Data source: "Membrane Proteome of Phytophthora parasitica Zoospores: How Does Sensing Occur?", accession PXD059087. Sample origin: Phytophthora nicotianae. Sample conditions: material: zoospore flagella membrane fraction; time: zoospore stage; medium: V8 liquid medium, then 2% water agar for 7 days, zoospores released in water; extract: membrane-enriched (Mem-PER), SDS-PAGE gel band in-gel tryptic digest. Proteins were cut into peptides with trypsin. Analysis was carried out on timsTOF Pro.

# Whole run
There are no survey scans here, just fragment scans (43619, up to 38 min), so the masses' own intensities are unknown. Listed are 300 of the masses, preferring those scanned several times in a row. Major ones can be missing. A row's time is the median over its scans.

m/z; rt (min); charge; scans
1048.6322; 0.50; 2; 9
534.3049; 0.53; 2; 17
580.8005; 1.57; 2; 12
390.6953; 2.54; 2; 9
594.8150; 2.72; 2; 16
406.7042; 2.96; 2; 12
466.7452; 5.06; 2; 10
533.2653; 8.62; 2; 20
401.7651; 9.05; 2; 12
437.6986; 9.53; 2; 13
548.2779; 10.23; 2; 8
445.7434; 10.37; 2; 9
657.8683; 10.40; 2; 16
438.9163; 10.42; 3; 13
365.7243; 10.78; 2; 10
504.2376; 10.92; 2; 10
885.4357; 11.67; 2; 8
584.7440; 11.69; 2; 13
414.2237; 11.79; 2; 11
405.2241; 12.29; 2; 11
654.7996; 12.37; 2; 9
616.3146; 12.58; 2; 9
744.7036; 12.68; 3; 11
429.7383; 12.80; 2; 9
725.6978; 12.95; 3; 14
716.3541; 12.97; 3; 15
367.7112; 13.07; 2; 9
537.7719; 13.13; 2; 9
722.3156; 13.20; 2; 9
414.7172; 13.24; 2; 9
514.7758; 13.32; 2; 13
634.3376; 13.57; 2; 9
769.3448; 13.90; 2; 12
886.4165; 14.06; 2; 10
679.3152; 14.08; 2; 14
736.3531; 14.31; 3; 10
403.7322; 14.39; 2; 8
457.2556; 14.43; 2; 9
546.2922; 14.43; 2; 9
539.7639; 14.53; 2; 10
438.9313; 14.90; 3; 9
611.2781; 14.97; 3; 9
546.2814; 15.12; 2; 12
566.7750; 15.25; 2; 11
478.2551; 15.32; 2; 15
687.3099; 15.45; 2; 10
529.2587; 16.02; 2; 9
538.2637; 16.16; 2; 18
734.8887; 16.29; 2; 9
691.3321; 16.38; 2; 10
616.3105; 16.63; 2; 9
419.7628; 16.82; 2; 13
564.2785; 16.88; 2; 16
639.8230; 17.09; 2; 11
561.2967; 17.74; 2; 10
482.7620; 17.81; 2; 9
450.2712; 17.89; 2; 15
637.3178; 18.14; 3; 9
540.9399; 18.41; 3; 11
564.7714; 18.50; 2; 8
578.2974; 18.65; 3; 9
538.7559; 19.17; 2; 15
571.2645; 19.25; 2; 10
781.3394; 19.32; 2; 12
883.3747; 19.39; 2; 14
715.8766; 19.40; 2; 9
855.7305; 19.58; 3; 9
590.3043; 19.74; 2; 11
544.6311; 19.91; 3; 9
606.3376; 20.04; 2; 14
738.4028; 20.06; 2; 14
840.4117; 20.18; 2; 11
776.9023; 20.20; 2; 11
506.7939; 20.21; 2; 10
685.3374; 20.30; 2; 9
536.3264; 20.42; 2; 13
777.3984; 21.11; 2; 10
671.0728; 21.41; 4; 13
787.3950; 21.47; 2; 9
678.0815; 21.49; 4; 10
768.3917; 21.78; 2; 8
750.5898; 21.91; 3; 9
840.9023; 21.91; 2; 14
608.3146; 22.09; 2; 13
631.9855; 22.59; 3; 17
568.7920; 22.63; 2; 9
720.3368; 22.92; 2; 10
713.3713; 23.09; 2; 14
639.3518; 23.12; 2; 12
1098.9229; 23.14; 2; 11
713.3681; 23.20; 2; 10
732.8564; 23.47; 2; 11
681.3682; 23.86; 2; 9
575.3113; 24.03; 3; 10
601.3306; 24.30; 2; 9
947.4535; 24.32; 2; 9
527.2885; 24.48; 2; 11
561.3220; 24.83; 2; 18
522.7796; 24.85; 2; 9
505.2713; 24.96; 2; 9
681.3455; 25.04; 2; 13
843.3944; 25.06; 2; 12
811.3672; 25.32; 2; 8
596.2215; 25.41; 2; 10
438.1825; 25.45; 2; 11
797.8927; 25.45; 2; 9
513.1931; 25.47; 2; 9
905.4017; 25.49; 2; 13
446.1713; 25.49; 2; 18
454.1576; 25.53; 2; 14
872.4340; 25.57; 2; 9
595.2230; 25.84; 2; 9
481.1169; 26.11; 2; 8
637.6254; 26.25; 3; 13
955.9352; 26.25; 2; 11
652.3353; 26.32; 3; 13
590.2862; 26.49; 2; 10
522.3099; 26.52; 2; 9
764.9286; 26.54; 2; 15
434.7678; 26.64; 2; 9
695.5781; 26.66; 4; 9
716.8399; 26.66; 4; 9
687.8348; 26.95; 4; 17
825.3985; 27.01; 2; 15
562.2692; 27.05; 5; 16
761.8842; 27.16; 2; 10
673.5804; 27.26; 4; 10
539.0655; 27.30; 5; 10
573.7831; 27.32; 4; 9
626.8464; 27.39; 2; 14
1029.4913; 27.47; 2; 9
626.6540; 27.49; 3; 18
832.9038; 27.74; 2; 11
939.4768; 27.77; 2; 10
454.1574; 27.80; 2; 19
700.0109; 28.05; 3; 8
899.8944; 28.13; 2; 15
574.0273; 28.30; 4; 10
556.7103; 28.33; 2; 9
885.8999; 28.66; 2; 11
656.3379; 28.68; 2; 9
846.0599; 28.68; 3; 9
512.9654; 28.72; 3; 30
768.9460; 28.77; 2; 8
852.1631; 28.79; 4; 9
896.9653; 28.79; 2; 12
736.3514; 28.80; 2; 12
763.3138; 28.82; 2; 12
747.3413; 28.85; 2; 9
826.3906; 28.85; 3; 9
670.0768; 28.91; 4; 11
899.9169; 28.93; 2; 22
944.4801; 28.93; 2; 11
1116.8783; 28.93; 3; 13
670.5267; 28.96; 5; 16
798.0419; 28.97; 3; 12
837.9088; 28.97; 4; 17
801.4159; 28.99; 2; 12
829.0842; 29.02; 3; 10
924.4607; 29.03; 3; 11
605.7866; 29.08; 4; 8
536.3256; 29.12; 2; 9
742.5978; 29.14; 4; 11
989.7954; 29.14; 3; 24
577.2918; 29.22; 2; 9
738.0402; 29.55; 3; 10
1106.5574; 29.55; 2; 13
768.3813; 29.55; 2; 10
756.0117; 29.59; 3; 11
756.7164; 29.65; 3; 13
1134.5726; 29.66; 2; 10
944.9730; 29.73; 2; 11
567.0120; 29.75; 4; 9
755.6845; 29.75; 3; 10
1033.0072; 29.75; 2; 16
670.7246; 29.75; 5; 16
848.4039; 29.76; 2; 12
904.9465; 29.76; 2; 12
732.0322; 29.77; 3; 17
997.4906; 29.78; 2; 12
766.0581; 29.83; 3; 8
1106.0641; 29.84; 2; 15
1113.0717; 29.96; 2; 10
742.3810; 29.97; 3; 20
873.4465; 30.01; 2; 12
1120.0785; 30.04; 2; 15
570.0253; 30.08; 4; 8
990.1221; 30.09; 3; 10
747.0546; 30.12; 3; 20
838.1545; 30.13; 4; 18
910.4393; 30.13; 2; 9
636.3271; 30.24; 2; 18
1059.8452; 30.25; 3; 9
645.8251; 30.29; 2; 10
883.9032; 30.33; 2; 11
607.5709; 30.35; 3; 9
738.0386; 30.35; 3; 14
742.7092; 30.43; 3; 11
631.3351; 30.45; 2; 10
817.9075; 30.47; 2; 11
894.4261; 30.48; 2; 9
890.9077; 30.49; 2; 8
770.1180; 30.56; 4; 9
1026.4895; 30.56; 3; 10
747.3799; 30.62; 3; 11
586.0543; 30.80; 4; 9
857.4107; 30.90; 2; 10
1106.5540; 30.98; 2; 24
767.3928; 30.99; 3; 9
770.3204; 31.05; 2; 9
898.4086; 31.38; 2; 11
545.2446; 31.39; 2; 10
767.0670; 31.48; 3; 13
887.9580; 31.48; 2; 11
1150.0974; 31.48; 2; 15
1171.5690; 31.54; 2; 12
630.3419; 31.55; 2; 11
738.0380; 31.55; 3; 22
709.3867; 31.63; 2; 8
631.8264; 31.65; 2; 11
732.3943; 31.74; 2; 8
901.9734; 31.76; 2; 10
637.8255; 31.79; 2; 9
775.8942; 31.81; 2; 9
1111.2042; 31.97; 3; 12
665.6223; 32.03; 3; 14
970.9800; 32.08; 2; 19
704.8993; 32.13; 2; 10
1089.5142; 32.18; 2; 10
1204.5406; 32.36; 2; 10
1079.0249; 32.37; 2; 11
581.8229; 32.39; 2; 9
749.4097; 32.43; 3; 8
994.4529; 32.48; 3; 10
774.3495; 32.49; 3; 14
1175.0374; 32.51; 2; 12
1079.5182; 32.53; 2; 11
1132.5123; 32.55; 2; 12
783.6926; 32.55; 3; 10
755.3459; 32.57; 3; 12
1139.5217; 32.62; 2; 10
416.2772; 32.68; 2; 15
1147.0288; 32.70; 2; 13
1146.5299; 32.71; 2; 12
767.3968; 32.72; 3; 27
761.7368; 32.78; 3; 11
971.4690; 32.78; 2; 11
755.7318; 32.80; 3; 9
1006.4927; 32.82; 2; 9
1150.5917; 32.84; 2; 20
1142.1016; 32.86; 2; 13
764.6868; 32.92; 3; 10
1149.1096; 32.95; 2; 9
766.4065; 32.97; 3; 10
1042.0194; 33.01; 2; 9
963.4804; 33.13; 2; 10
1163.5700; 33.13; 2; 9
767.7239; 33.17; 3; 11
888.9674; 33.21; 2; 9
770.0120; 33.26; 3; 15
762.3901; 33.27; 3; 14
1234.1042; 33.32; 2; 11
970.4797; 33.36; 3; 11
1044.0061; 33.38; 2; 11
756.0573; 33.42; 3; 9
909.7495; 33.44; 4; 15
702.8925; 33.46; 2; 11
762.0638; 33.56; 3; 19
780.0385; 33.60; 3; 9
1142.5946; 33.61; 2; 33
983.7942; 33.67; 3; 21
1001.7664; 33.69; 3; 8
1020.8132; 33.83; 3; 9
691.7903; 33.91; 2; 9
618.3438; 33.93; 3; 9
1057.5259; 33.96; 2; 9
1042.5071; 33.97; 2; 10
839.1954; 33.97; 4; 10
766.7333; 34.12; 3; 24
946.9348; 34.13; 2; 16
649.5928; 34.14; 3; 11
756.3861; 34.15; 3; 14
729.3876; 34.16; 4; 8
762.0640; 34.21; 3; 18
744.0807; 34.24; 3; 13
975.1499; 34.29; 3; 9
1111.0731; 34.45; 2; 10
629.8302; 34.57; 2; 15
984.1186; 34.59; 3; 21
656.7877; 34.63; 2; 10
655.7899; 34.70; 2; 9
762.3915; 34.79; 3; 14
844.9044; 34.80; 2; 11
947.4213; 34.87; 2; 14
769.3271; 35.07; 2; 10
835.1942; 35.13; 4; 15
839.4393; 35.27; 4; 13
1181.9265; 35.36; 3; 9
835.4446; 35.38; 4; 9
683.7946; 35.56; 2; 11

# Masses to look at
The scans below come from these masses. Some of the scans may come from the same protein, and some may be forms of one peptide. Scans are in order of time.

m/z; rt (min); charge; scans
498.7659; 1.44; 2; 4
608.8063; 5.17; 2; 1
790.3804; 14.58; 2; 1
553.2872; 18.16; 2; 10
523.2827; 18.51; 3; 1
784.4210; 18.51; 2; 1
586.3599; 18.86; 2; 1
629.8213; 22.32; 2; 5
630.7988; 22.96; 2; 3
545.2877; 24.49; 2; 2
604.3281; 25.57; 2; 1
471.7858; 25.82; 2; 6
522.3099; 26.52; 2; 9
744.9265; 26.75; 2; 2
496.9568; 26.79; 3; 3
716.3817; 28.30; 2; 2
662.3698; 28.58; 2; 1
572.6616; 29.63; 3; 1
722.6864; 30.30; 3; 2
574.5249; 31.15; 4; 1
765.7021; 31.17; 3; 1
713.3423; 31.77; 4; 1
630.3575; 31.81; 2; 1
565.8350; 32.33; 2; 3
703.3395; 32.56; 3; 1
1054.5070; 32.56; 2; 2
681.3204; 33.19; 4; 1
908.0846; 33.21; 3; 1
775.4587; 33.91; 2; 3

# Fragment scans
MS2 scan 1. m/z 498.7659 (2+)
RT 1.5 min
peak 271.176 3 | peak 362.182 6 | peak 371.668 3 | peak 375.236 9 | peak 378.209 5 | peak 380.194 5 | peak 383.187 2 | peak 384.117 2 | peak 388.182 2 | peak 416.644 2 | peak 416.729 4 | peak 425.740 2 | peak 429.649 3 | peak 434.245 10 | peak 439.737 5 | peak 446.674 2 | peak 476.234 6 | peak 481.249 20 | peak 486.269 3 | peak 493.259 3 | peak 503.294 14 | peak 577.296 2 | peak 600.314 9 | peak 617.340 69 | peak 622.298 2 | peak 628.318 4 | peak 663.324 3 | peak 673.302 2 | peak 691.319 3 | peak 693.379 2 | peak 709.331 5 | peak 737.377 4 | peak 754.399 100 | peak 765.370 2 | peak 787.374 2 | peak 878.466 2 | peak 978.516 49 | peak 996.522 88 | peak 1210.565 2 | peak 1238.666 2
Hits:
#1 ELHNQSLR | high
From: Annexin (Annexin) Family (AM587_10006581, A0A0W8DM90)
Peak labels: 271.176 (y2-NH3); 362.182 (b3-H2O); 375.236 (y3); 380.194 (b3); 434.245 (y7++); 486.269 (y4-NH3); 503.294 (y4); 600.314 (y5-NH3); 617.340 (y5); 622.298 (b5); 691.319 (b6-H2O); 709.331 (b6); 737.377 (y6-NH3); 754.399 (y6); 996.522 (p)

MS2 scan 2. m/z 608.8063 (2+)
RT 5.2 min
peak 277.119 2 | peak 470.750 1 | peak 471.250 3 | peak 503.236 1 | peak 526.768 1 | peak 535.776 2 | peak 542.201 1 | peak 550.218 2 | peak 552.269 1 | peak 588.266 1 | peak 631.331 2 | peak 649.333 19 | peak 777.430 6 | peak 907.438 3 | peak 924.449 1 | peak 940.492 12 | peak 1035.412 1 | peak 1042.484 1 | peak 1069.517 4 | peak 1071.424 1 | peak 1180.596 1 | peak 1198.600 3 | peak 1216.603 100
Hits:
#1 FEYKPNQYK | high
From: cytochrome-b5 reductase (AM587_10008683, W2GA58)
Peak labels: 277.119 (b2); 470.750 (y7++); 649.333 (y5); 777.430 (y6); 907.438 (b7); 940.492 (y7); 1216.603 (p)

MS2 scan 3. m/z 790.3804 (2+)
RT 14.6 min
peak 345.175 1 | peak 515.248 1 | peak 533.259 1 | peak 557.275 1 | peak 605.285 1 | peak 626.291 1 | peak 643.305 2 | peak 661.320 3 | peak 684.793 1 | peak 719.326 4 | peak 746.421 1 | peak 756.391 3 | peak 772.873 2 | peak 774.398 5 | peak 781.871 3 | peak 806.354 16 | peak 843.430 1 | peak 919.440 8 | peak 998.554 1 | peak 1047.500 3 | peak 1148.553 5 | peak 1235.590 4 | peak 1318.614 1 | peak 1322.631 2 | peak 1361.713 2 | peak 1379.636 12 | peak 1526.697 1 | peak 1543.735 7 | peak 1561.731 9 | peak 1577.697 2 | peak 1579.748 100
Hits:
#1 SLGSSTQLSNDEVDK | high
From: Glutamate dehydrogenase (AM587_10005866, W2LM18)
Peak labels: 345.175 (b4); 515.248 (b6-H2O); 533.259 (b6); 605.285 (y5); 643.305 (b7-H2O); 661.320 (b7); 719.326 (y6); 756.391 (b8-H2O); 774.398 (b8); 781.871 (p-NH3++); 806.354 (y7); 843.430 (b9-H2O); 919.440 (y8); 1047.500 (y9); 1148.553 (y10); 1235.590 (y11); 1318.614 (b13); 1322.631 (y12); 1379.636 (y13); 1579.748 (p)

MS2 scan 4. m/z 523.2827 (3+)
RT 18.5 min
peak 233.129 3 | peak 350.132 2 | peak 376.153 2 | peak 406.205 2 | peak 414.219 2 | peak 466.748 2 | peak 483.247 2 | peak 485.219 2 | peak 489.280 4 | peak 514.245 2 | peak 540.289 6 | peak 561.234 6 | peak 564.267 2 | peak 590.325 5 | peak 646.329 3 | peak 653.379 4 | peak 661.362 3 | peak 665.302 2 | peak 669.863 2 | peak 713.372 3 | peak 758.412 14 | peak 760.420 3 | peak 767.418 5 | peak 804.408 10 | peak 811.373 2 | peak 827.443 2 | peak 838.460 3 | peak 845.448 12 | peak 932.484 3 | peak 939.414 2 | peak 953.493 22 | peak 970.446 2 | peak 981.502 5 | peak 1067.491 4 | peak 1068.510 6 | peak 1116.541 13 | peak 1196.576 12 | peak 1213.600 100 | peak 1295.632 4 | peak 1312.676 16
Hits:
#1 AALVPYDANIHNAAK | high
From: Annexin (Annexin) Family (AM587_10006581, A0A0W8DM90)
Peak labels: 376.153 (internal PYD); 540.289 (y5); 561.234 (internal PYDAN); 653.379 (y6); 713.372 (y13++); 767.418 (y7); 838.460 (y8); 953.493 (y9); 1116.541 (y10); 1196.576 (y11-NH3); 1213.600 (y11); 1295.632 (y12-NH3); 1312.676 (y12)

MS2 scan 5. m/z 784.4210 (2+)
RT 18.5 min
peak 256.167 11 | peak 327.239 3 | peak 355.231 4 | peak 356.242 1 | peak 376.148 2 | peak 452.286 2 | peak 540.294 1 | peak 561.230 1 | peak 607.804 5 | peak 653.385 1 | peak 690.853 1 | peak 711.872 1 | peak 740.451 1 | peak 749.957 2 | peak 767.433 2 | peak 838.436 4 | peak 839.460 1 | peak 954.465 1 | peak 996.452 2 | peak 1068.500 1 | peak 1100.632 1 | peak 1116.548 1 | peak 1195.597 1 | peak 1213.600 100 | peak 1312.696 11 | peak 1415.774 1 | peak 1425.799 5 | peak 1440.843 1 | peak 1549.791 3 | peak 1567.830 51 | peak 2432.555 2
The same neutral mass as scan 4, at another charge and at about the same time. Recurring here: scan 4's y5, y6, y10 and y11.
Hits:
#1 AALVPYDANIHNAAK | fairly high
From: Annexin (Annexin) Family (AM587_10006581, A0A0W8DM90)
Peak labels: 256.167 (b3); 327.239 (a4); 355.231 (b4); 452.286 (b5); 540.294 (y5); 561.230 (internal PYDAN); 653.385 (y6); 1116.548 (y10); 1195.597 (y11-H2O); 1213.600 (y11); 1567.830 (p)

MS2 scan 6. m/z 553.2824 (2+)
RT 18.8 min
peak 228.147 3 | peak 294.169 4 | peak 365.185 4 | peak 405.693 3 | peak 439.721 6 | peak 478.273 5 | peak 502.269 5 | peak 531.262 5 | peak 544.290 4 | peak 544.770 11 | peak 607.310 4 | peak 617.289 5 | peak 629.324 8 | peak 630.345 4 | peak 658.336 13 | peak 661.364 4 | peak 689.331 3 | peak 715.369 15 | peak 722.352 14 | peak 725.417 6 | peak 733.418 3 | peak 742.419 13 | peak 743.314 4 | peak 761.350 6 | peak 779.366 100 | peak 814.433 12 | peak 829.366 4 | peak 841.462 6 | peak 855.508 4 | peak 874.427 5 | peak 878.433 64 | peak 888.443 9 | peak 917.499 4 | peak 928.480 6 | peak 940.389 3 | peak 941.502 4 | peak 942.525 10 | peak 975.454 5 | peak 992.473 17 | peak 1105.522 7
Hits:
#1 LNVGDELAM(ox)K | high
From: cytochrome-b5 reductase (AM587_10008683, W2GA58)
Peak labels: 365.185 (y3); 439.721 (y8++); 478.273 (y4); 544.290 (p-H2O++); 544.770 (p-NH3++); 607.310 (y5); 715.369 (y7-CH4SO); 722.352 (y6); 761.350 (y7-H2O); 779.366 (y7); 814.433 (y8-CH4SO); 878.433 (y8); 928.480 (y9-CH4SO); 975.454 (y9-NH3); 992.473 (y9)

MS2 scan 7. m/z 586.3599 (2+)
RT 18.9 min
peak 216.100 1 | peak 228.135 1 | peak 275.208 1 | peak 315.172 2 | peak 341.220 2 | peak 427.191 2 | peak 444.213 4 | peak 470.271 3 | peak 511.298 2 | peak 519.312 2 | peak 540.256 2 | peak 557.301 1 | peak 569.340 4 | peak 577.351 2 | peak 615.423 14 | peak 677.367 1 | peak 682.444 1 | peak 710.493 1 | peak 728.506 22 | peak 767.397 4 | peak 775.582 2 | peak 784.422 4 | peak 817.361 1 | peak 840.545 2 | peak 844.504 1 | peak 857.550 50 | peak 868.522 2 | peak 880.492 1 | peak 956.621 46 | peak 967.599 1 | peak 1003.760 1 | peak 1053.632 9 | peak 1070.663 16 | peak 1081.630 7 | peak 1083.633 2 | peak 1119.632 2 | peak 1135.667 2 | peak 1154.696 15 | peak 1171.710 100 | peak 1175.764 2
Hits:
#1 TNVEINILKK | high
From: Annexin (Annexin) Family (AM587_10006581, A0A0W8DM90)
Peak labels: 216.100 (b2); 228.135 (internal IN); 275.208 (y2); 315.172 (b3); 341.220 (internal INI); 427.191 (b4-NH3); 444.213 (b4); 557.301 (b5); 577.351 (p-H2O++); 615.423 (y5); 728.506 (y6); 767.397 (b7-NH3); 784.422 (b7); 857.550 (y7); 880.492 (b8-NH3); 956.621 (y8); 1053.632 (y9-NH3); 1070.663 (y9); 1171.710 (p)

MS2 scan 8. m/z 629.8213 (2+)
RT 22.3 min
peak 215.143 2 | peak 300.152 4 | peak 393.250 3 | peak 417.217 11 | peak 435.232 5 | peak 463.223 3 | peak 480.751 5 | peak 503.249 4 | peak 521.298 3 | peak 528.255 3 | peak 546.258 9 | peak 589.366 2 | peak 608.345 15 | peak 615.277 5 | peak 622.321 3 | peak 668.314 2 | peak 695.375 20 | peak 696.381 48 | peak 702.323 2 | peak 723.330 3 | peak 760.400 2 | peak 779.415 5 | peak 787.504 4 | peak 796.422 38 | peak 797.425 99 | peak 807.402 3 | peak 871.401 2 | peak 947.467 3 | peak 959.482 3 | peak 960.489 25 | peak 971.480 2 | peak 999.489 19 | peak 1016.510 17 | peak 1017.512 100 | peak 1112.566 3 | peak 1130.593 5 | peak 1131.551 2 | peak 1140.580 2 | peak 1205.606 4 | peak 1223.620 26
Hits:
#1 ELGYTSSQVFK | high
From: cytochrome-b5 reductase (AM587_10008683, W2GA58)
Peak labels: 215.143 (a2); 300.152 (b3); 393.250 (y3); 463.223 (b4); 521.298 (y4); 546.258 (b5-H2O); 608.345 (y5); 695.375 (y6); 796.422 (y7); 959.482 (y8); 999.489 (y9-NH3); 1016.510 (y9); 1112.566 (y10-NH3)

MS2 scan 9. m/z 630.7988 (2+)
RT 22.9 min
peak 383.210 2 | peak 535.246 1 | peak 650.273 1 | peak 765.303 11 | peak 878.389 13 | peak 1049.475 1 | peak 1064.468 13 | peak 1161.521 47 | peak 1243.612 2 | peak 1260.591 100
Hits:
#1 VPWIDDEGSSR | high
From: Glutamate dehydrogenase (AM587_10005866, W2LM18)
Peak labels: 383.210 (b3); 535.246 (y5); 650.273 (y6); 765.303 (y7); 878.389 (y8); 1064.468 (y9); 1161.521 (y10); 1260.591 (p)

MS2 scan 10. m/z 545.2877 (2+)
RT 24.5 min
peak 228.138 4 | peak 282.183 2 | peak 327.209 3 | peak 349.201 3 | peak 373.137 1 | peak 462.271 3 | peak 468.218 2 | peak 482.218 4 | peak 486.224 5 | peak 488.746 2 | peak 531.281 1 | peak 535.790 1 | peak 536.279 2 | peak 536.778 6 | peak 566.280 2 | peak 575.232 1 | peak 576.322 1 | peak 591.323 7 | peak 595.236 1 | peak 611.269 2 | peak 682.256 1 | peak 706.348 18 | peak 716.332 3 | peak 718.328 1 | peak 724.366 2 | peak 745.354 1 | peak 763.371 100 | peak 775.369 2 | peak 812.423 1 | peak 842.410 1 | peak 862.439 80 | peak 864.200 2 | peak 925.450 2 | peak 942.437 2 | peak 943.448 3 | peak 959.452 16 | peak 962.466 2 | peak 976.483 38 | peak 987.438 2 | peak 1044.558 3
Relative to scan 6, this peptide measures about 15.99 Da lighter. Shifted by that mass: scan 6's y5 to 591.323, y6 to 706.348, y7 to 763.371, y8 to 862.439, y9 to 976.483.
Hits:
#1 LNVGDELAMK | high
From: cytochrome-b5 reductase (AM587_10008683, W2GA58)
Peak labels: 228.138 (b2); 327.209 (b3); 462.271 (y4); 488.746 (y9++); 536.279 (p-H2O++); 536.778 (p-NH3++); 591.323 (y5); 611.269 (b6-NH3); 706.348 (y6); 724.366 (b7-NH3); 745.354 (y7-H2O); 763.371 (y7); 812.423 (b8); 862.439 (y8); 925.450 (b9-H2O); 943.448 (b9); 959.452 (y9-NH3); 976.483 (y9)

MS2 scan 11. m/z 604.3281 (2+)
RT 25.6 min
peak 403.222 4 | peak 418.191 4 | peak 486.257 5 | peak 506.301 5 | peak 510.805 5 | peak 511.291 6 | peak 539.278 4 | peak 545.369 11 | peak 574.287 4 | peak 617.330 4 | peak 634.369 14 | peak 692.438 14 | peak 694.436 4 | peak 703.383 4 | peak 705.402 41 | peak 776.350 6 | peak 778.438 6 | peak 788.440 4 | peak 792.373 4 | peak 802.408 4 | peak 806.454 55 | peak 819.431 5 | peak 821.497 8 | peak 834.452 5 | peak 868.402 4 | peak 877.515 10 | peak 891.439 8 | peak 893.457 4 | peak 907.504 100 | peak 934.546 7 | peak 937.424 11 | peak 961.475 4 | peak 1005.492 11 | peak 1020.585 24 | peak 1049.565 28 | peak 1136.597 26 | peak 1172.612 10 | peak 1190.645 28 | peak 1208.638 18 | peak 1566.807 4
Hits:
#1 ASN(deam)GGQFALITK | fairly high
From: Glutamate dehydrogenase (AM587_10005866, W2LM18)
Peak labels: 545.369 (y5); 692.438 (y6); 877.515 (y8); 934.546 (y9); 1049.565 (y10); 1136.597 (y11)

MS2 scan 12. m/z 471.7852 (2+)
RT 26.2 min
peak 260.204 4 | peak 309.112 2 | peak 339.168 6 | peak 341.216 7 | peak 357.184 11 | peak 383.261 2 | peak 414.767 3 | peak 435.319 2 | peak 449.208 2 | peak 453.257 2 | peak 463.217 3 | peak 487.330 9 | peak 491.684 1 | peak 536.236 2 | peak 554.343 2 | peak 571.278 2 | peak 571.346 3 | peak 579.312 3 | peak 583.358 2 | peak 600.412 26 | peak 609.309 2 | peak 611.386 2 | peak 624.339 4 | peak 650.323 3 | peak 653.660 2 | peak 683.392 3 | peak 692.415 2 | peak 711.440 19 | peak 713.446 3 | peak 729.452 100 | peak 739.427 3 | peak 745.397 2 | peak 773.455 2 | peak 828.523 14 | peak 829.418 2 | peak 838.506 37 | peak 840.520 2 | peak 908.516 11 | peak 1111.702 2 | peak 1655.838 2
Hits:
#1 NVEINILK | high
From: Annexin (Annexin) Family (AM587_10006581, A0A0W8DM90)
Peak labels: 414.767 (y7++); 487.330 (y4); 600.412 (y5); 711.440 (y6-H2O); 729.452 (y6); 828.523 (y7)

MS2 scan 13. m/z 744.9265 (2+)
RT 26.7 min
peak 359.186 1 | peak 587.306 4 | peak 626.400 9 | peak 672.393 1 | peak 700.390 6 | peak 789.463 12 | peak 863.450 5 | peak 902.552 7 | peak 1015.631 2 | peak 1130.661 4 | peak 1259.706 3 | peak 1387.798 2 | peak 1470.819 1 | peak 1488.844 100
Hits:
#1 TKEDLIYPVVVGR | high
From: Annexin (Annexin) Family (AM587_10006581, A0A0W8DM90)
Peak labels: 587.306 (b5); 626.400 (y6); 672.393 (a6); 700.390 (b6); 789.463 (y7); 863.450 (b7); 902.552 (y8); 1015.631 (y9); 1130.661 (y10); 1259.706 (y11); 1387.798 (y12); 1488.844 (p)

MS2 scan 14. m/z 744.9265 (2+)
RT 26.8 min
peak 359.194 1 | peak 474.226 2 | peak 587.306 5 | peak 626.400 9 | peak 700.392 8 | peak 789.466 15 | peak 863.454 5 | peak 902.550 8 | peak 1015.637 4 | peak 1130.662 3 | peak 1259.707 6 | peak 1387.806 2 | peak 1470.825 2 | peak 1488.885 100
Same precursor as scan 13 and at about the same time. The peaks in common include scan 13's b7, y6, y7, y8, y9, y10, y11 and y12.
Hits:
#1 TKEDLIYPVVVGR | high
From: Annexin (Annexin) Family (AM587_10006581, A0A0W8DM90)
Peak labels: 359.194 (b3); 474.226 (b4); 587.306 (b5); 626.400 (y6); 700.392 (b6); 789.466 (y7); 863.454 (b7); 902.550 (y8); 1015.637 (y9); 1130.662 (y10); 1259.707 (y11); 1387.806 (y12)

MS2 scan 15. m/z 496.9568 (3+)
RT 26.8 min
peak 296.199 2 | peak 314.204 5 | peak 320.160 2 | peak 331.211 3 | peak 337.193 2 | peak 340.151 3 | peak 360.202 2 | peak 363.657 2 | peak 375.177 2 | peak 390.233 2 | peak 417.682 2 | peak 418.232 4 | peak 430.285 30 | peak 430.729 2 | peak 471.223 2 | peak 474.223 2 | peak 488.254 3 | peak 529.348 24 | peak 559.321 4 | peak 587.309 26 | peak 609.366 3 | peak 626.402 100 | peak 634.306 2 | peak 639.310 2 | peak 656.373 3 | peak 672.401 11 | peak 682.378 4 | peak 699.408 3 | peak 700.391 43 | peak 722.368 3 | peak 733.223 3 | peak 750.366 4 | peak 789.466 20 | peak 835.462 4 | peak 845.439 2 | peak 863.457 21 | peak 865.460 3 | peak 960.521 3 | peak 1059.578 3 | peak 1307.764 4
Same neutral mass as scan 13, at another charge and at about the same time. The peaks in common include scan 13's b5, b6, b7, y6 and y7.
Hits:
#1 TKEDLIYPVVVGR | high
From: Annexin (Annexin) Family (AM587_10006581, A0A0W8DM90)
Peak labels: 296.199 (internal PVV); 331.211 (y3); 474.223 (b4); 529.348 (y5); 587.309 (b5); 626.402 (y6); 672.401 (a6); 682.378 (b6-H2O); 700.391 (b6); 789.466 (y7); 835.462 (a7); 845.439 (b7-H2O); 863.457 (b7); 1059.578 (b9)

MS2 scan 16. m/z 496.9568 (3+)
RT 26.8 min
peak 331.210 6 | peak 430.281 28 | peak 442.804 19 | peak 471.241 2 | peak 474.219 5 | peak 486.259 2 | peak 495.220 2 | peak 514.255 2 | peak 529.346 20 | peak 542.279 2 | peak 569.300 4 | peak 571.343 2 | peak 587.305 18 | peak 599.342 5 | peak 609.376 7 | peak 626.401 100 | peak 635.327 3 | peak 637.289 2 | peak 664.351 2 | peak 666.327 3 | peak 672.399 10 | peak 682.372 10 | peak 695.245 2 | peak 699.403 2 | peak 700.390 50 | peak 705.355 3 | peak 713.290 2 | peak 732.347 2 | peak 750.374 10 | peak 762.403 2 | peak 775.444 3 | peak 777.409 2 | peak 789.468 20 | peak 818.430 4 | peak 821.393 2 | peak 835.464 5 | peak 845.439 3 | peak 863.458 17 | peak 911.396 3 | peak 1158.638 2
Same precursor as scan 15 and at about the same time. The peaks in common include scan 15's b4, b5, b6, b7, y3, y5, y6 and y7.
Hits:
#1 TKEDLIYPVVVGR | high
From: Annexin (Annexin) Family (AM587_10006581, A0A0W8DM90)
Peak labels: 331.210 (y3); 430.281 (y4); 474.219 (b4); 486.259 (internal KEDL); 529.346 (y5); 569.300 (b5-H2O); 587.305 (b5); 609.376 (y6-NH3); 626.401 (y6); 672.399 (a6); 682.372 (b6-H2O); 700.390 (b6); 789.468 (y7); 835.464 (a7); 845.439 (b7-H2O); 863.458 (b7); 1158.638 (b10)

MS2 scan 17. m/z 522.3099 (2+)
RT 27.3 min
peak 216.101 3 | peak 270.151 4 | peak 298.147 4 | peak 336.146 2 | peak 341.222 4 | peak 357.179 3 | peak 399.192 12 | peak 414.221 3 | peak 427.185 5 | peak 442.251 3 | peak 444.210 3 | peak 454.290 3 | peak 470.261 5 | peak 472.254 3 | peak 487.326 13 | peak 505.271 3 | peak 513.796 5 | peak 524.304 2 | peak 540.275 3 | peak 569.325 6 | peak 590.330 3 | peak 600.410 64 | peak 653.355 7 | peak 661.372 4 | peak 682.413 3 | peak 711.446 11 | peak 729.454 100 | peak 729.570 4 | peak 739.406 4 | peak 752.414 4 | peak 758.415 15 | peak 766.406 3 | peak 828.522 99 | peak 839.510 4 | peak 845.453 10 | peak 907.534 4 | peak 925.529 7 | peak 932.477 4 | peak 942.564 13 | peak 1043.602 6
Relative to scan 12, the neutral mass is about 101.05 Da heavier. Shared peaks include scan 12's y4, y5, y6 and y7.
Hits:
#1 TNVEINILK | high
From: Annexin (Annexin) Family (AM587_10006581, A0A0W8DM90)
Peak labels: 216.101 (b2); 341.222 (internal INI); 357.179 (internal EIN); 427.185 (b4-NH3); 444.210 (b4); 470.261 (internal EINI); 487.326 (y4); 513.796 (p-NH3++); 600.410 (y5); 711.446 (y6-H2O); 729.454 (y6); 766.406 (b7-H2O); 828.522 (y7); 942.564 (y8)

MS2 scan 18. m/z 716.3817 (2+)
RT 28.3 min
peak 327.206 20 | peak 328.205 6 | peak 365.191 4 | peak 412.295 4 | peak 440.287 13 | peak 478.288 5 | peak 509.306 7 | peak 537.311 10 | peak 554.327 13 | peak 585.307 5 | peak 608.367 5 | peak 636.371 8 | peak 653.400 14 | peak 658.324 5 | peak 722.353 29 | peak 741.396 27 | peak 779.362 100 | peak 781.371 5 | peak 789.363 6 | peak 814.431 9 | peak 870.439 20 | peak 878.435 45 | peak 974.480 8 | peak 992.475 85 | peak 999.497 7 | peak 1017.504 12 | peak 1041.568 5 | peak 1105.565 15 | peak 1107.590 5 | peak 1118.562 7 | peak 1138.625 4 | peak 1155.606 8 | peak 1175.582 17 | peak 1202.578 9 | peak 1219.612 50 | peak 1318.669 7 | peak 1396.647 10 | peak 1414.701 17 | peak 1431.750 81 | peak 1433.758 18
Relative to scan 6, the neutral mass is about 326.20 Da heavier. Shared peaks include scan 6's y3, y6, y7, y8 and y9.
Hits:
#1 IVNLNVGDELAM(ox)K | high
From: cytochrome-b5 reductase (AM587_10008683, W2GA58)
Peak labels: 327.206 (b3); 365.191 (y3); 412.295 (a4); 440.287 (b4); 537.311 (b5-NH3); 554.327 (b5); 636.371 (b6-NH3); 653.400 (b6); 722.353 (y6); 779.362 (y7); 814.431 (y8-CH4SO); 878.435 (y8); 974.480 (y9-H2O); 992.475 (y9); 1041.568 (y10-CH4SO); 1105.565 (y10); 1138.625 (b11); 1155.606 (y11-CH4SO); 1202.578 (y11-NH3); 1219.612 (y11); 1318.669 (y12)

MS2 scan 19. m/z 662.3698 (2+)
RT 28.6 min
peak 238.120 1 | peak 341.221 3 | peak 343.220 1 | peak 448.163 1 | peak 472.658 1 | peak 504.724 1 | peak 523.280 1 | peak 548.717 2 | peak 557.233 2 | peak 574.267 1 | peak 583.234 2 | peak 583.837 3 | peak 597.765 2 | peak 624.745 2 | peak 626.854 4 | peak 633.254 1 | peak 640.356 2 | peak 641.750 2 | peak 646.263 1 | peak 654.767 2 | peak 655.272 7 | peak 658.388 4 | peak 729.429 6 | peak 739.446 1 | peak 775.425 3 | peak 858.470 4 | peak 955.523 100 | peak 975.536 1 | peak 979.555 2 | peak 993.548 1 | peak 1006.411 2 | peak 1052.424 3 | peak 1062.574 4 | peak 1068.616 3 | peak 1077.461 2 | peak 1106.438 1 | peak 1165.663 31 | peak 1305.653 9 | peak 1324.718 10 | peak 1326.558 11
Hits:
#1 ASPLPEAEAGILR | high
From: Annexin (Annexin) Family (AM587_10006581, A0A0W8DM90)
Peak labels: 238.120 (b3-H2O); 626.854 (y12++); 658.388 (y6); 729.429 (y7); 858.470 (y8); 955.523 (y9); 1068.616 (y10); 1165.663 (y11)

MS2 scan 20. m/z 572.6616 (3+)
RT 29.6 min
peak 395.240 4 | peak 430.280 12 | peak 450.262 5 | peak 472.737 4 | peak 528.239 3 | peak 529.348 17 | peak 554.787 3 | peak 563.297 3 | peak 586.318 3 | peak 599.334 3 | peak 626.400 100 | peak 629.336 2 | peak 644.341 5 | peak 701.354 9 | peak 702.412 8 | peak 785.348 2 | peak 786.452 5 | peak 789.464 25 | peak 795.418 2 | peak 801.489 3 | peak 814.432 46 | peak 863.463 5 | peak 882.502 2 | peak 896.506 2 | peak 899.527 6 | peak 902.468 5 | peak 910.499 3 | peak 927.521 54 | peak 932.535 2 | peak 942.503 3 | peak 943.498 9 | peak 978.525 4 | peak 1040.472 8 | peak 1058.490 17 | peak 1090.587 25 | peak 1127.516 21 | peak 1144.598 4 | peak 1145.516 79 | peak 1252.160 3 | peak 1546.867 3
Relative to scan 15, this peptide measures about 227.11 Da heavier. Shared peaks include that scan's y5, y6 and y7. Moved by the same mass: that scan's b4 to 701.354 (b7 here), b5 to 814.432 (b8 here), b6 to 927.521 (b9 here), b7 to 1090.587 (b10 here).
Hits:
#1 GLGTKEDLIYPVVVGR | fairly high
From: Annexin (Annexin) Family (AM587_10006581, A0A0W8DM90)
Peak labels: 395.240 (y7++); 430.280 (y4); 529.348 (y5); 586.318 (b6); 626.400 (y6); 701.354 (b7); 789.464 (y7); 814.432 (b8); 899.527 (a9); 910.499 (b9-NH3); 927.521 (b9); 1090.587 (b10)

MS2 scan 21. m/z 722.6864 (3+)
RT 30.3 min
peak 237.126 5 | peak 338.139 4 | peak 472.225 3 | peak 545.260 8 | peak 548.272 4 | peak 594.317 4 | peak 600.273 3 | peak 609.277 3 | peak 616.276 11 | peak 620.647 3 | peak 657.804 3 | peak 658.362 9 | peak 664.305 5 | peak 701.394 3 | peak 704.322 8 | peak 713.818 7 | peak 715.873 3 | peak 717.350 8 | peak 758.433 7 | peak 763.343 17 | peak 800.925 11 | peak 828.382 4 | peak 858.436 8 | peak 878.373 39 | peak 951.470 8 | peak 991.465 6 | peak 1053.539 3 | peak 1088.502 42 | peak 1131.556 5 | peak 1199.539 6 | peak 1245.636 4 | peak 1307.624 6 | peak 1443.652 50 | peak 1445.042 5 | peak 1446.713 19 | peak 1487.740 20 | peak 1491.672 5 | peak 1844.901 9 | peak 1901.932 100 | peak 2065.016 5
Hits:
#1 TYGEDLGSVLDGDLHGDFKK | fairly high
From: Annexin (Annexin) Family (AM587_10006581, A0A0W8DM90)
Peak labels: 237.126 (a2); 594.317 (y5); 715.873 (y13++); 800.925 (y15++); 858.436 (y16++); 951.470 (y18++); 1131.556 (y10); 1487.740 (y14); 1844.901 (y17); 1901.932 (y18); 2065.016 (y19)

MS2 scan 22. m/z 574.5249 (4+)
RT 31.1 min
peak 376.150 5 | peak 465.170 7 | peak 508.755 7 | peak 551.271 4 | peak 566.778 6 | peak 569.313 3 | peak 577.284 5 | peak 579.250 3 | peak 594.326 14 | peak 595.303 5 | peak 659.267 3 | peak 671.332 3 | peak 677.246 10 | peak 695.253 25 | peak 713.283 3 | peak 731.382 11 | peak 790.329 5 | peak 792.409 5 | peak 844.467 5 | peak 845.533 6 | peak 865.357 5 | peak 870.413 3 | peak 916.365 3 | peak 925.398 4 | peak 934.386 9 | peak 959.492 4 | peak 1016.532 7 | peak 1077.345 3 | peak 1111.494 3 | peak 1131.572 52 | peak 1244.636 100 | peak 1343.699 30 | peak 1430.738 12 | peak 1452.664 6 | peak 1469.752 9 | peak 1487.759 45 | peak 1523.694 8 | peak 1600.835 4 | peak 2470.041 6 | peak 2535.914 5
Hits:
#1 ETYGEDLGSVLDGDLHGDFKK | high
From: Annexin (Annexin) Family (AM587_10006581, A0A0W8DM90)
Peak labels: 376.150 (b3-H2O); 508.755 (y9++); 594.326 (y5); 677.246 (b6-H2O); 695.253 (b6); 731.382 (y6); 790.329 (b7-H2O); 792.409 (y15-NH3++); 844.467 (y7); 865.357 (b8); 934.386 (b9-H2O); 959.492 (y8); 1016.532 (y9); 1244.636 (y11); 1343.699 (y12); 1430.738 (y13); 1469.752 (y14-H2O); 1487.759 (y14); 1600.835 (y15)

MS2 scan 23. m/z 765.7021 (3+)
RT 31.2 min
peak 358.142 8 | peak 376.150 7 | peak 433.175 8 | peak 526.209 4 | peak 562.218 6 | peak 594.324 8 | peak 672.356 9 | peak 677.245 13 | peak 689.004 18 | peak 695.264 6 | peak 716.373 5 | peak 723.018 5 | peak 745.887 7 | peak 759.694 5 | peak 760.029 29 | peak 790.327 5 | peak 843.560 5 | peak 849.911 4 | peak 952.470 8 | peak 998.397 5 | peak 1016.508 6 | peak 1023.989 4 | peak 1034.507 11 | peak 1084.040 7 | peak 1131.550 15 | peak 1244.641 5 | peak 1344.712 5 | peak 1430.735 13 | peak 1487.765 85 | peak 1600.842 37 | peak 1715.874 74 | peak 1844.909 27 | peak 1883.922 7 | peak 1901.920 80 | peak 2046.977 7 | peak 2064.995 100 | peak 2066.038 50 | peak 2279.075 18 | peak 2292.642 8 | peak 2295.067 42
Same neutral mass as scan 22, in a different charge state and at about the same time. Recurring here: that scan's b6, y5, y11, y13, y14 and y15.
Hits:
#1 ETYGEDLGSVLDGDLHGDFKK | high
From: Annexin (Annexin) Family (AM587_10006581, A0A0W8DM90)
Peak labels: 376.150 (b3-H2O); 433.175 (b4-H2O); 562.218 (b5-H2O); 594.324 (y5); 672.356 (y12++); 677.245 (b6-H2O); 689.004 (y19+++); 695.264 (b6); 759.694 (p-H2O+++); 760.029 (p-NH3+++); 790.327 (b7-H2O); 849.911 (y16-NH3++); 1016.508 (y9); 1023.989 (y19-H2O++); 1131.550 (y10); 1244.641 (y11); 1430.735 (y13); 1487.765 (y14); 1600.842 (y15); 1715.874 (y16); 1844.909 (y17); 1883.922 (y18-H2O); 1901.920 (y18); 2046.977 (y19-H2O); 2064.995 (y19)

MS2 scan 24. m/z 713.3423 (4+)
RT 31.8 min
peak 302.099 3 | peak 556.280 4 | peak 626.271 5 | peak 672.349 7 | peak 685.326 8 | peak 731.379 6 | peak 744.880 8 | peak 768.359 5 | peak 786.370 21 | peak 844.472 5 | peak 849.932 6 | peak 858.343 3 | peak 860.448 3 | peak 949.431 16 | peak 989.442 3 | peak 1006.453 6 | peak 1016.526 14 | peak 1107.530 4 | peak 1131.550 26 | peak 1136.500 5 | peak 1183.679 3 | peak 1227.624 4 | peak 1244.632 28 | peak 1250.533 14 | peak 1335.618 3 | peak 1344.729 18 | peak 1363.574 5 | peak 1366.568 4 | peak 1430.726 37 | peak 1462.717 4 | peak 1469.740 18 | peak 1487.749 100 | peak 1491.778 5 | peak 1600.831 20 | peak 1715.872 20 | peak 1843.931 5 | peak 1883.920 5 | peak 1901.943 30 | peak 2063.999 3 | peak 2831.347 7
Against scan 23, the neutral mass is about 555.26 Da heavier. Recurring here: that scan's y10, y11, y12++, y13, y14, y15, y16 and y18. Moved by the same mass: scan 23's b6 to 1250.533 (b10 here).
Hits:
#1 KTYYETYGEDLGSVLDGDLHGDFKK | high
From: Annexin (Annexin) Family (AM587_10006581, A0A0W8DM90)
Peak labels: 302.099 (internal GED); 556.280 (b4); 672.349 (y12++); 685.326 (b5); 731.379 (y6); 768.359 (b6-H2O); 786.370 (b6); 844.472 (y7); 849.932 (y16-NH3++); 949.431 (b7); 989.442 (b8-NH3); 1006.453 (b8); 1016.526 (y9); 1131.550 (y10); 1227.624 (y11-NH3); 1244.632 (y11); 1250.533 (b10); 1430.726 (y13); 1469.740 (y14-H2O); 1487.749 (y14); 1600.831 (y15); 1715.872 (y16); 1883.920 (y18-H2O); 1901.943 (y18)

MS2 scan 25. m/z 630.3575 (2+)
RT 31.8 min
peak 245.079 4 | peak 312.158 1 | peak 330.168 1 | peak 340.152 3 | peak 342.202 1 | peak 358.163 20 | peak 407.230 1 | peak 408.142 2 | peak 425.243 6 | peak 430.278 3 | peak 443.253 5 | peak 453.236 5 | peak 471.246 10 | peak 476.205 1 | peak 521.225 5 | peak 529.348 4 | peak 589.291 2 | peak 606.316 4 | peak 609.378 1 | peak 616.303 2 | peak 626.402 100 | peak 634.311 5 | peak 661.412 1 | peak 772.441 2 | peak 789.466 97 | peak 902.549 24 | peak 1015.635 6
Compared with scan 13, this peptide measures about 229.14 Da lighter. Shared peaks include scan 13's y6, y7, y8 and y9. Moved by the same mass: scan 13's b5 to 358.163 (b3 here), b6 to 471.246 (b4 here), b7 to 634.311 (b5 here).
Hits:
#1 EDLIYPVVVGR | high
From: Annexin (Annexin) Family (AM587_10006581, A0A0W8DM90)
Peak labels: 245.079 (b2); 330.168 (a3); 340.152 (b3-H2O); 342.202 (internal DLI); 358.163 (b3); 430.278 (y4); 443.253 (a4); 453.236 (b4-H2O); 471.246 (b4); 529.348 (y5); 606.316 (a5); 609.378 (y6-NH3); 616.303 (b5-H2O); 626.402 (y6); 634.311 (b5); 772.441 (y7-NH3); 789.466 (y7); 902.549 (y8); 1015.635 (y9)

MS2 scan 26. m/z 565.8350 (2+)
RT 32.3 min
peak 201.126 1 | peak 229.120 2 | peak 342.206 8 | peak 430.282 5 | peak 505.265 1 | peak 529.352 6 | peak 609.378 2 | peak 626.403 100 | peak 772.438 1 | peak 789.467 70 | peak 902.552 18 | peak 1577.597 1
Compared with scan 25, this peptide measures about 129.04 Da lighter. Recurring here: that scan's y4, y5, y6, y7 and y8. Shifted by that mass: that scan's b3 to 229.120 (b2 here), b4 to 342.206 (b3 here), b5 to 505.265 (b4 here).
Hits:
#1 DLIYPVVVGR | high
From: Annexin (Annexin) Family (AM587_10006581, A0A0W8DM90)
Peak labels: 201.126 (a2); 229.120 (b2); 342.206 (b3); 430.282 (y4); 505.265 (b4); 529.352 (y5); 609.378 (y6-NH3); 626.403 (y6); 772.438 (y7-NH3); 789.467 (y7); 902.552 (y8)

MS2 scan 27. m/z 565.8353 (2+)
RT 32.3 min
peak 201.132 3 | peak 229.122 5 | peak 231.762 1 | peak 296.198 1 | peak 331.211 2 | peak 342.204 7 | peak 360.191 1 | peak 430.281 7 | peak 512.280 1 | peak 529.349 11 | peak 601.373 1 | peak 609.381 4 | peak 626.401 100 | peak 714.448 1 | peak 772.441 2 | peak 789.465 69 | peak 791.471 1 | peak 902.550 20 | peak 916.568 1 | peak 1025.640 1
The same precursor as scan 26 and at about the same time. Shared peaks include that scan's b2, b3, y4, y5, y6, y7 and y8.
Hits:
#1 DLIYPVVVGR | high
From: Annexin (Annexin) Family (AM587_10006581, A0A0W8DM90)
Peak labels: 229.122 (b2); 296.198 (internal PVV); 331.211 (y3); 342.204 (b3); 360.191 (internal YPV); 430.281 (y4); 529.349 (y5); 609.381 (y6-NH3); 626.401 (y6); 772.441 (y7-NH3); 789.465 (y7); 902.550 (y8)

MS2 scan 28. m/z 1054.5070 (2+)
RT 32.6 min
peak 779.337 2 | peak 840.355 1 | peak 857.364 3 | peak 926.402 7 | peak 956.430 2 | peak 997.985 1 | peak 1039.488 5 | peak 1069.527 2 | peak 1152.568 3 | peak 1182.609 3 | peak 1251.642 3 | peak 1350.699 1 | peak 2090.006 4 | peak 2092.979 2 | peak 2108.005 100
Hits:
#1 NPDDSTQVVLIFC(cam)NQTEK | fairly high
From: cytochrome-b5 reductase (AM587_10008683, W2GA58)
Peak labels: 779.337 (y6); 857.364 (b8); 926.402 (y7); 956.430 (b9); 1039.488 (y8); 1069.527 (b10); 1152.568 (y9); 1182.609 (b11); 1251.642 (y10); 1350.699 (y11); 2108.005 (p)

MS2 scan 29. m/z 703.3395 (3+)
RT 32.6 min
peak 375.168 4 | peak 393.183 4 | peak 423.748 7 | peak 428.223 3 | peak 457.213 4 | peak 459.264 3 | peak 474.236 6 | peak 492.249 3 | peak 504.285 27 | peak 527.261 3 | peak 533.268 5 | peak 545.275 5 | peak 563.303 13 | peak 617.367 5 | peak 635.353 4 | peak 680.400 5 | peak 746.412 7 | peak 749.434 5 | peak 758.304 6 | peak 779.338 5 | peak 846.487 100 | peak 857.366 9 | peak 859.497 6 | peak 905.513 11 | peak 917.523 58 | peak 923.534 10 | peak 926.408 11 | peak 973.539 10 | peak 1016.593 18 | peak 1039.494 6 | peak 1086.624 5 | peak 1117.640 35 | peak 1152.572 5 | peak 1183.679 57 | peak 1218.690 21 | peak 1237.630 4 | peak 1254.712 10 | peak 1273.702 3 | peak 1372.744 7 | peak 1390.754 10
Same neutral mass as scan 28, at another charge and at about the same time. The peaks in common include scan 28's b8, y6, y7, y8 and y9.
Hits:
#1 NPDDSTQVVLIFC(cam)NQTEK | fairly high
From: cytochrome-b5 reductase (AM587_10008683, W2GA58)
Peak labels: 758.304 (b7); 779.338 (y6); 857.366 (b8); 926.408 (y7); 1039.494 (y8); 1152.572 (y9)

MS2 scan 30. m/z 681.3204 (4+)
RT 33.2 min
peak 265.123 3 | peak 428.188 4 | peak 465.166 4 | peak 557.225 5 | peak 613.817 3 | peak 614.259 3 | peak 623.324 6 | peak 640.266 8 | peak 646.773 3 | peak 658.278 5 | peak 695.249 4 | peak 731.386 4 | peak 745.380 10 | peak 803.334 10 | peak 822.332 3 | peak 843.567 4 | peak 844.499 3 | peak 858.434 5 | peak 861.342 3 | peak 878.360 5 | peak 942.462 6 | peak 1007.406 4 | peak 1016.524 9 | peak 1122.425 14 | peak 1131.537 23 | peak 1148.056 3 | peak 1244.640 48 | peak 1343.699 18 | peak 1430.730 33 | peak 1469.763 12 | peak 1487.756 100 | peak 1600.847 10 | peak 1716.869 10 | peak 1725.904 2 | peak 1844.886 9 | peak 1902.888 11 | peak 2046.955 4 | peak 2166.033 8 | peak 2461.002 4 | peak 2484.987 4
Relative to scan 24, this peptide measures about 128.09 Da lighter. Shared peaks include that scan's y6, y9, y10, y11, y13, y14 and y15. Shifted by that mass: that scan's b4 to 428.188 (b3 here), b5 to 557.225 (b4 here), b6 to 658.278 (b5 here), b8 to 878.360 (b7 here), b10 to 1122.425 (b9 here).
Hits:
#1 TYYETYGEDLGSVLDGDLHGDFKK | high
From: Annexin (Annexin) Family (AM587_10006581, A0A0W8DM90)
Peak labels: 265.123 (b2); 428.188 (b3); 465.166 (internal YGED); 557.225 (b4); 613.817 (y11-H2O++); 640.266 (b5-H2O); 658.278 (b5); 731.386 (y6); 803.334 (b6-H2O); 858.434 (y16++); 878.360 (b7); 942.462 (y8-NH3); 1007.406 (b8); 1016.524 (y9); 1122.425 (b9); 1131.537 (y10); 1148.056 (y21++); 1244.640 (y11); 1343.699 (y12); 1430.730 (y13); 1469.763 (y14-H2O); 1487.756 (y14); 1600.847 (y15); 1844.886 (y17); 2046.955 (y19-H2O); 2166.033 (y20)

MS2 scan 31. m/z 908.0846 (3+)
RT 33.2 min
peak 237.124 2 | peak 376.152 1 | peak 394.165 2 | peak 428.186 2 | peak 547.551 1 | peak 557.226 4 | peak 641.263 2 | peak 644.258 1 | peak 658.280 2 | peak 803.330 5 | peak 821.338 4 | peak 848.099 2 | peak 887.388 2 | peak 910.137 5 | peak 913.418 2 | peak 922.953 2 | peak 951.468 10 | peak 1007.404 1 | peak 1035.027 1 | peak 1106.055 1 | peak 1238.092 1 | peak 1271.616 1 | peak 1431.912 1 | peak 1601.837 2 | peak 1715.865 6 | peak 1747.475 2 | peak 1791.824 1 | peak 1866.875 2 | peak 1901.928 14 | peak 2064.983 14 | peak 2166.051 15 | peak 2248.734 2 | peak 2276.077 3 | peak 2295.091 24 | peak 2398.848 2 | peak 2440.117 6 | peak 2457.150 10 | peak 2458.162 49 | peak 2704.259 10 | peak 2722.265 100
The same neutral mass as scan 30, at another charge and at about the same time. The peaks in common include that scan's b3, b4, b5, b8 and y20.
Hits:
#1 TYYETYGEDLGSVLDGDLHGDFKK | fairly high
From: Annexin (Annexin) Family (AM587_10006581, A0A0W8DM90)
Peak labels: 237.124 (a2); 376.152 (internal YET-H2O); 394.165 (internal YET); 428.186 (b3); 557.226 (b4); 658.280 (b5); 803.330 (b6-H2O); 821.338 (b6); 922.953 (y17++); 951.468 (y18++); 1007.404 (b8); 1715.865 (y16); 1901.928 (y18); 2064.983 (y19); 2166.051 (y20); 2295.091 (y21); 2440.117 (y22-H2O); 2458.162 (y22); 2722.265 (p)

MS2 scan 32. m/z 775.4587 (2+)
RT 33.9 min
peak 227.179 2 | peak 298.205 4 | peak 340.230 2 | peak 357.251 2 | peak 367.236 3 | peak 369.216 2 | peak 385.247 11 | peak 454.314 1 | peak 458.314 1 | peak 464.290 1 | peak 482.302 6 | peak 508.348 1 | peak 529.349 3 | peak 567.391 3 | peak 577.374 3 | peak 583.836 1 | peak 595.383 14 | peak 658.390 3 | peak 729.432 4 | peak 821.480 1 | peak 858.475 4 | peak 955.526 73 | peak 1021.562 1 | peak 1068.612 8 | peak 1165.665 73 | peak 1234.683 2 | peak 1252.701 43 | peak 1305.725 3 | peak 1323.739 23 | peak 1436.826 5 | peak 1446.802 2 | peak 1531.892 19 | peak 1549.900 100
Against scan 19, the neutral mass is about 226.18 Da heavier. Shared peaks include that scan's y6, y7, y8, y9, y10 and y11.
Hits:
#1 LLASPLPEAEAGILR | high
From: Annexin (Annexin) Family (AM587_10006581, A0A0W8DM90)
Peak labels: 227.179 (b2); 357.251 (a4); 367.236 (b4-H2O); 369.216 (internal LASP); 385.247 (b4); 458.314 (y4); 464.290 (b5-H2O); 482.302 (b5); 529.349 (y5); 567.391 (a6); 577.374 (b6-H2O); 595.383 (b6); 658.390 (y6); 729.432 (y7); 821.480 (b8); 858.475 (y8); 955.526 (y9); 1021.562 (b10); 1068.612 (y10); 1165.665 (y11); 1234.683 (y12-H2O); 1252.701 (y12); 1305.725 (y13-H2O); 1323.739 (y13); 1436.826 (y14); 1549.900 (p)

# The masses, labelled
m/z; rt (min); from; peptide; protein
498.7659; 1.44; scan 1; ELHNQSLR; Annexin (Annexin) Family (A0A0W8DM90)
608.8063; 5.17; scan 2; FEYKPNQYK; cytochrome-b5 reductase (W2GA58)
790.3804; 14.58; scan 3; SLGSSTQLSNDEVDK; Glutamate dehydrogenase (W2LM18)
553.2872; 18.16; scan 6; LNVGDELAM(ox)K; cytochrome-b5 reductase (W2GA58)
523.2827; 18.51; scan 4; AALVPYDANIHNAAK; Annexin (Annexin) Family (A0A0W8DM90)
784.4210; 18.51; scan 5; AALVPYDANIHNAAK; Annexin (Annexin) Family (A0A0W8DM90)
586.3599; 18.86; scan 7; TNVEINILKK; Annexin (Annexin) Family (A0A0W8DM90)
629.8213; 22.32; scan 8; ELGYTSSQVFK; cytochrome-b5 reductase (W2GA58)
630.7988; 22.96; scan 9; VPWIDDEGSSR; Glutamate dehydrogenase (W2LM18)
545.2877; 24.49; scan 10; LNVGDELAMK; cytochrome-b5 reductase (W2GA58)
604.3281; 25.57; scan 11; ASN(deam)GGQFALITK; Glutamate dehydrogenase (W2LM18)
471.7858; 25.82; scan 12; NVEINILK; Annexin (Annexin) Family (A0A0W8DM90)
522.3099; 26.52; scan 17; TNVEINILK; Annexin (Annexin) Family (A0A0W8DM90)
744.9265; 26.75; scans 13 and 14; TKEDLIYPVVVGR; Annexin (Annexin) Family (A0A0W8DM90)
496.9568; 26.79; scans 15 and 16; TKEDLIYPVVVGR; Annexin (Annexin) Family (A0A0W8DM90)
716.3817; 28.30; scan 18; IVNLNVGDELAM(ox)K; cytochrome-b5 reductase (W2GA58)
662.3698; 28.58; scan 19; ASPLPEAEAGILR; Annexin (Annexin) Family (A0A0W8DM90)
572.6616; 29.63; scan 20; GLGTKEDLIYPVVVGR; Annexin (Annexin) Family (A0A0W8DM90)
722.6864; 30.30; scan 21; TYGEDLGSVLDGDLHGDFKK; Annexin (Annexin) Family (A0A0W8DM90)
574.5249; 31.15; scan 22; ETYGEDLGSVLDGDLHGDFKK; Annexin (Annexin) Family (A0A0W8DM90)
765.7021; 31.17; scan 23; ETYGEDLGSVLDGDLHGDFKK; Annexin (Annexin) Family (A0A0W8DM90)
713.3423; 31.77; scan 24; KTYYETYGEDLGSVLDGDLHGDFKK; Annexin (Annexin) Family (A0A0W8DM90)
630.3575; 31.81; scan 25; EDLIYPVVVGR; Annexin (Annexin) Family (A0A0W8DM90)
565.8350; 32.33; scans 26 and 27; DLIYPVVVGR; Annexin (Annexin) Family (A0A0W8DM90)
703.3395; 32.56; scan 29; NPDDSTQVVLIFC(cam)NQTEK; cytochrome-b5 reductase (W2GA58)
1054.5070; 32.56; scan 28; NPDDSTQVVLIFC(cam)NQTEK; cytochrome-b5 reductase (W2GA58)
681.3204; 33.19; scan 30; TYYETYGEDLGSVLDGDLHGDFKK; Annexin (Annexin) Family (A0A0W8DM90)
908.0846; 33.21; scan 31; TYYETYGEDLGSVLDGDLHGDFKK; Annexin (Annexin) Family (A0A0W8DM90)
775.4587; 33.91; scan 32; LLASPLPEAEAGILR; Annexin (Annexin) Family (A0A0W8DM90)

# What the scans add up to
- Scans 1, 4, 5, 7, 12, 13, 14, 15, 16, 17, 19, 20, 21, 22, 23, 24, 25, 26, 27, 30, 31 and 32: 15 peptides of Annexin (Annexin) Family (AM587_10006581, A0A0W8DM90). These scans cover residues 66-73, 90-104, 109-158 and 166-180 of its 328 residues.
- Scans 2, 6, 8, 10, 18, 28 and 29: 5 peptides of cytochrome-b5 reductase (AM587_10008683, W2GA58). These scans cover residues 131-143, 149-157, 181-198 and 285-295 of its 296 residues.
- Scans 3, 9 and 11: 3 peptides of Glutamate dehydrogenase (AM587_10005866, W2LM18). These scans cover residues 114-124 and 420-446 of its 494 residues.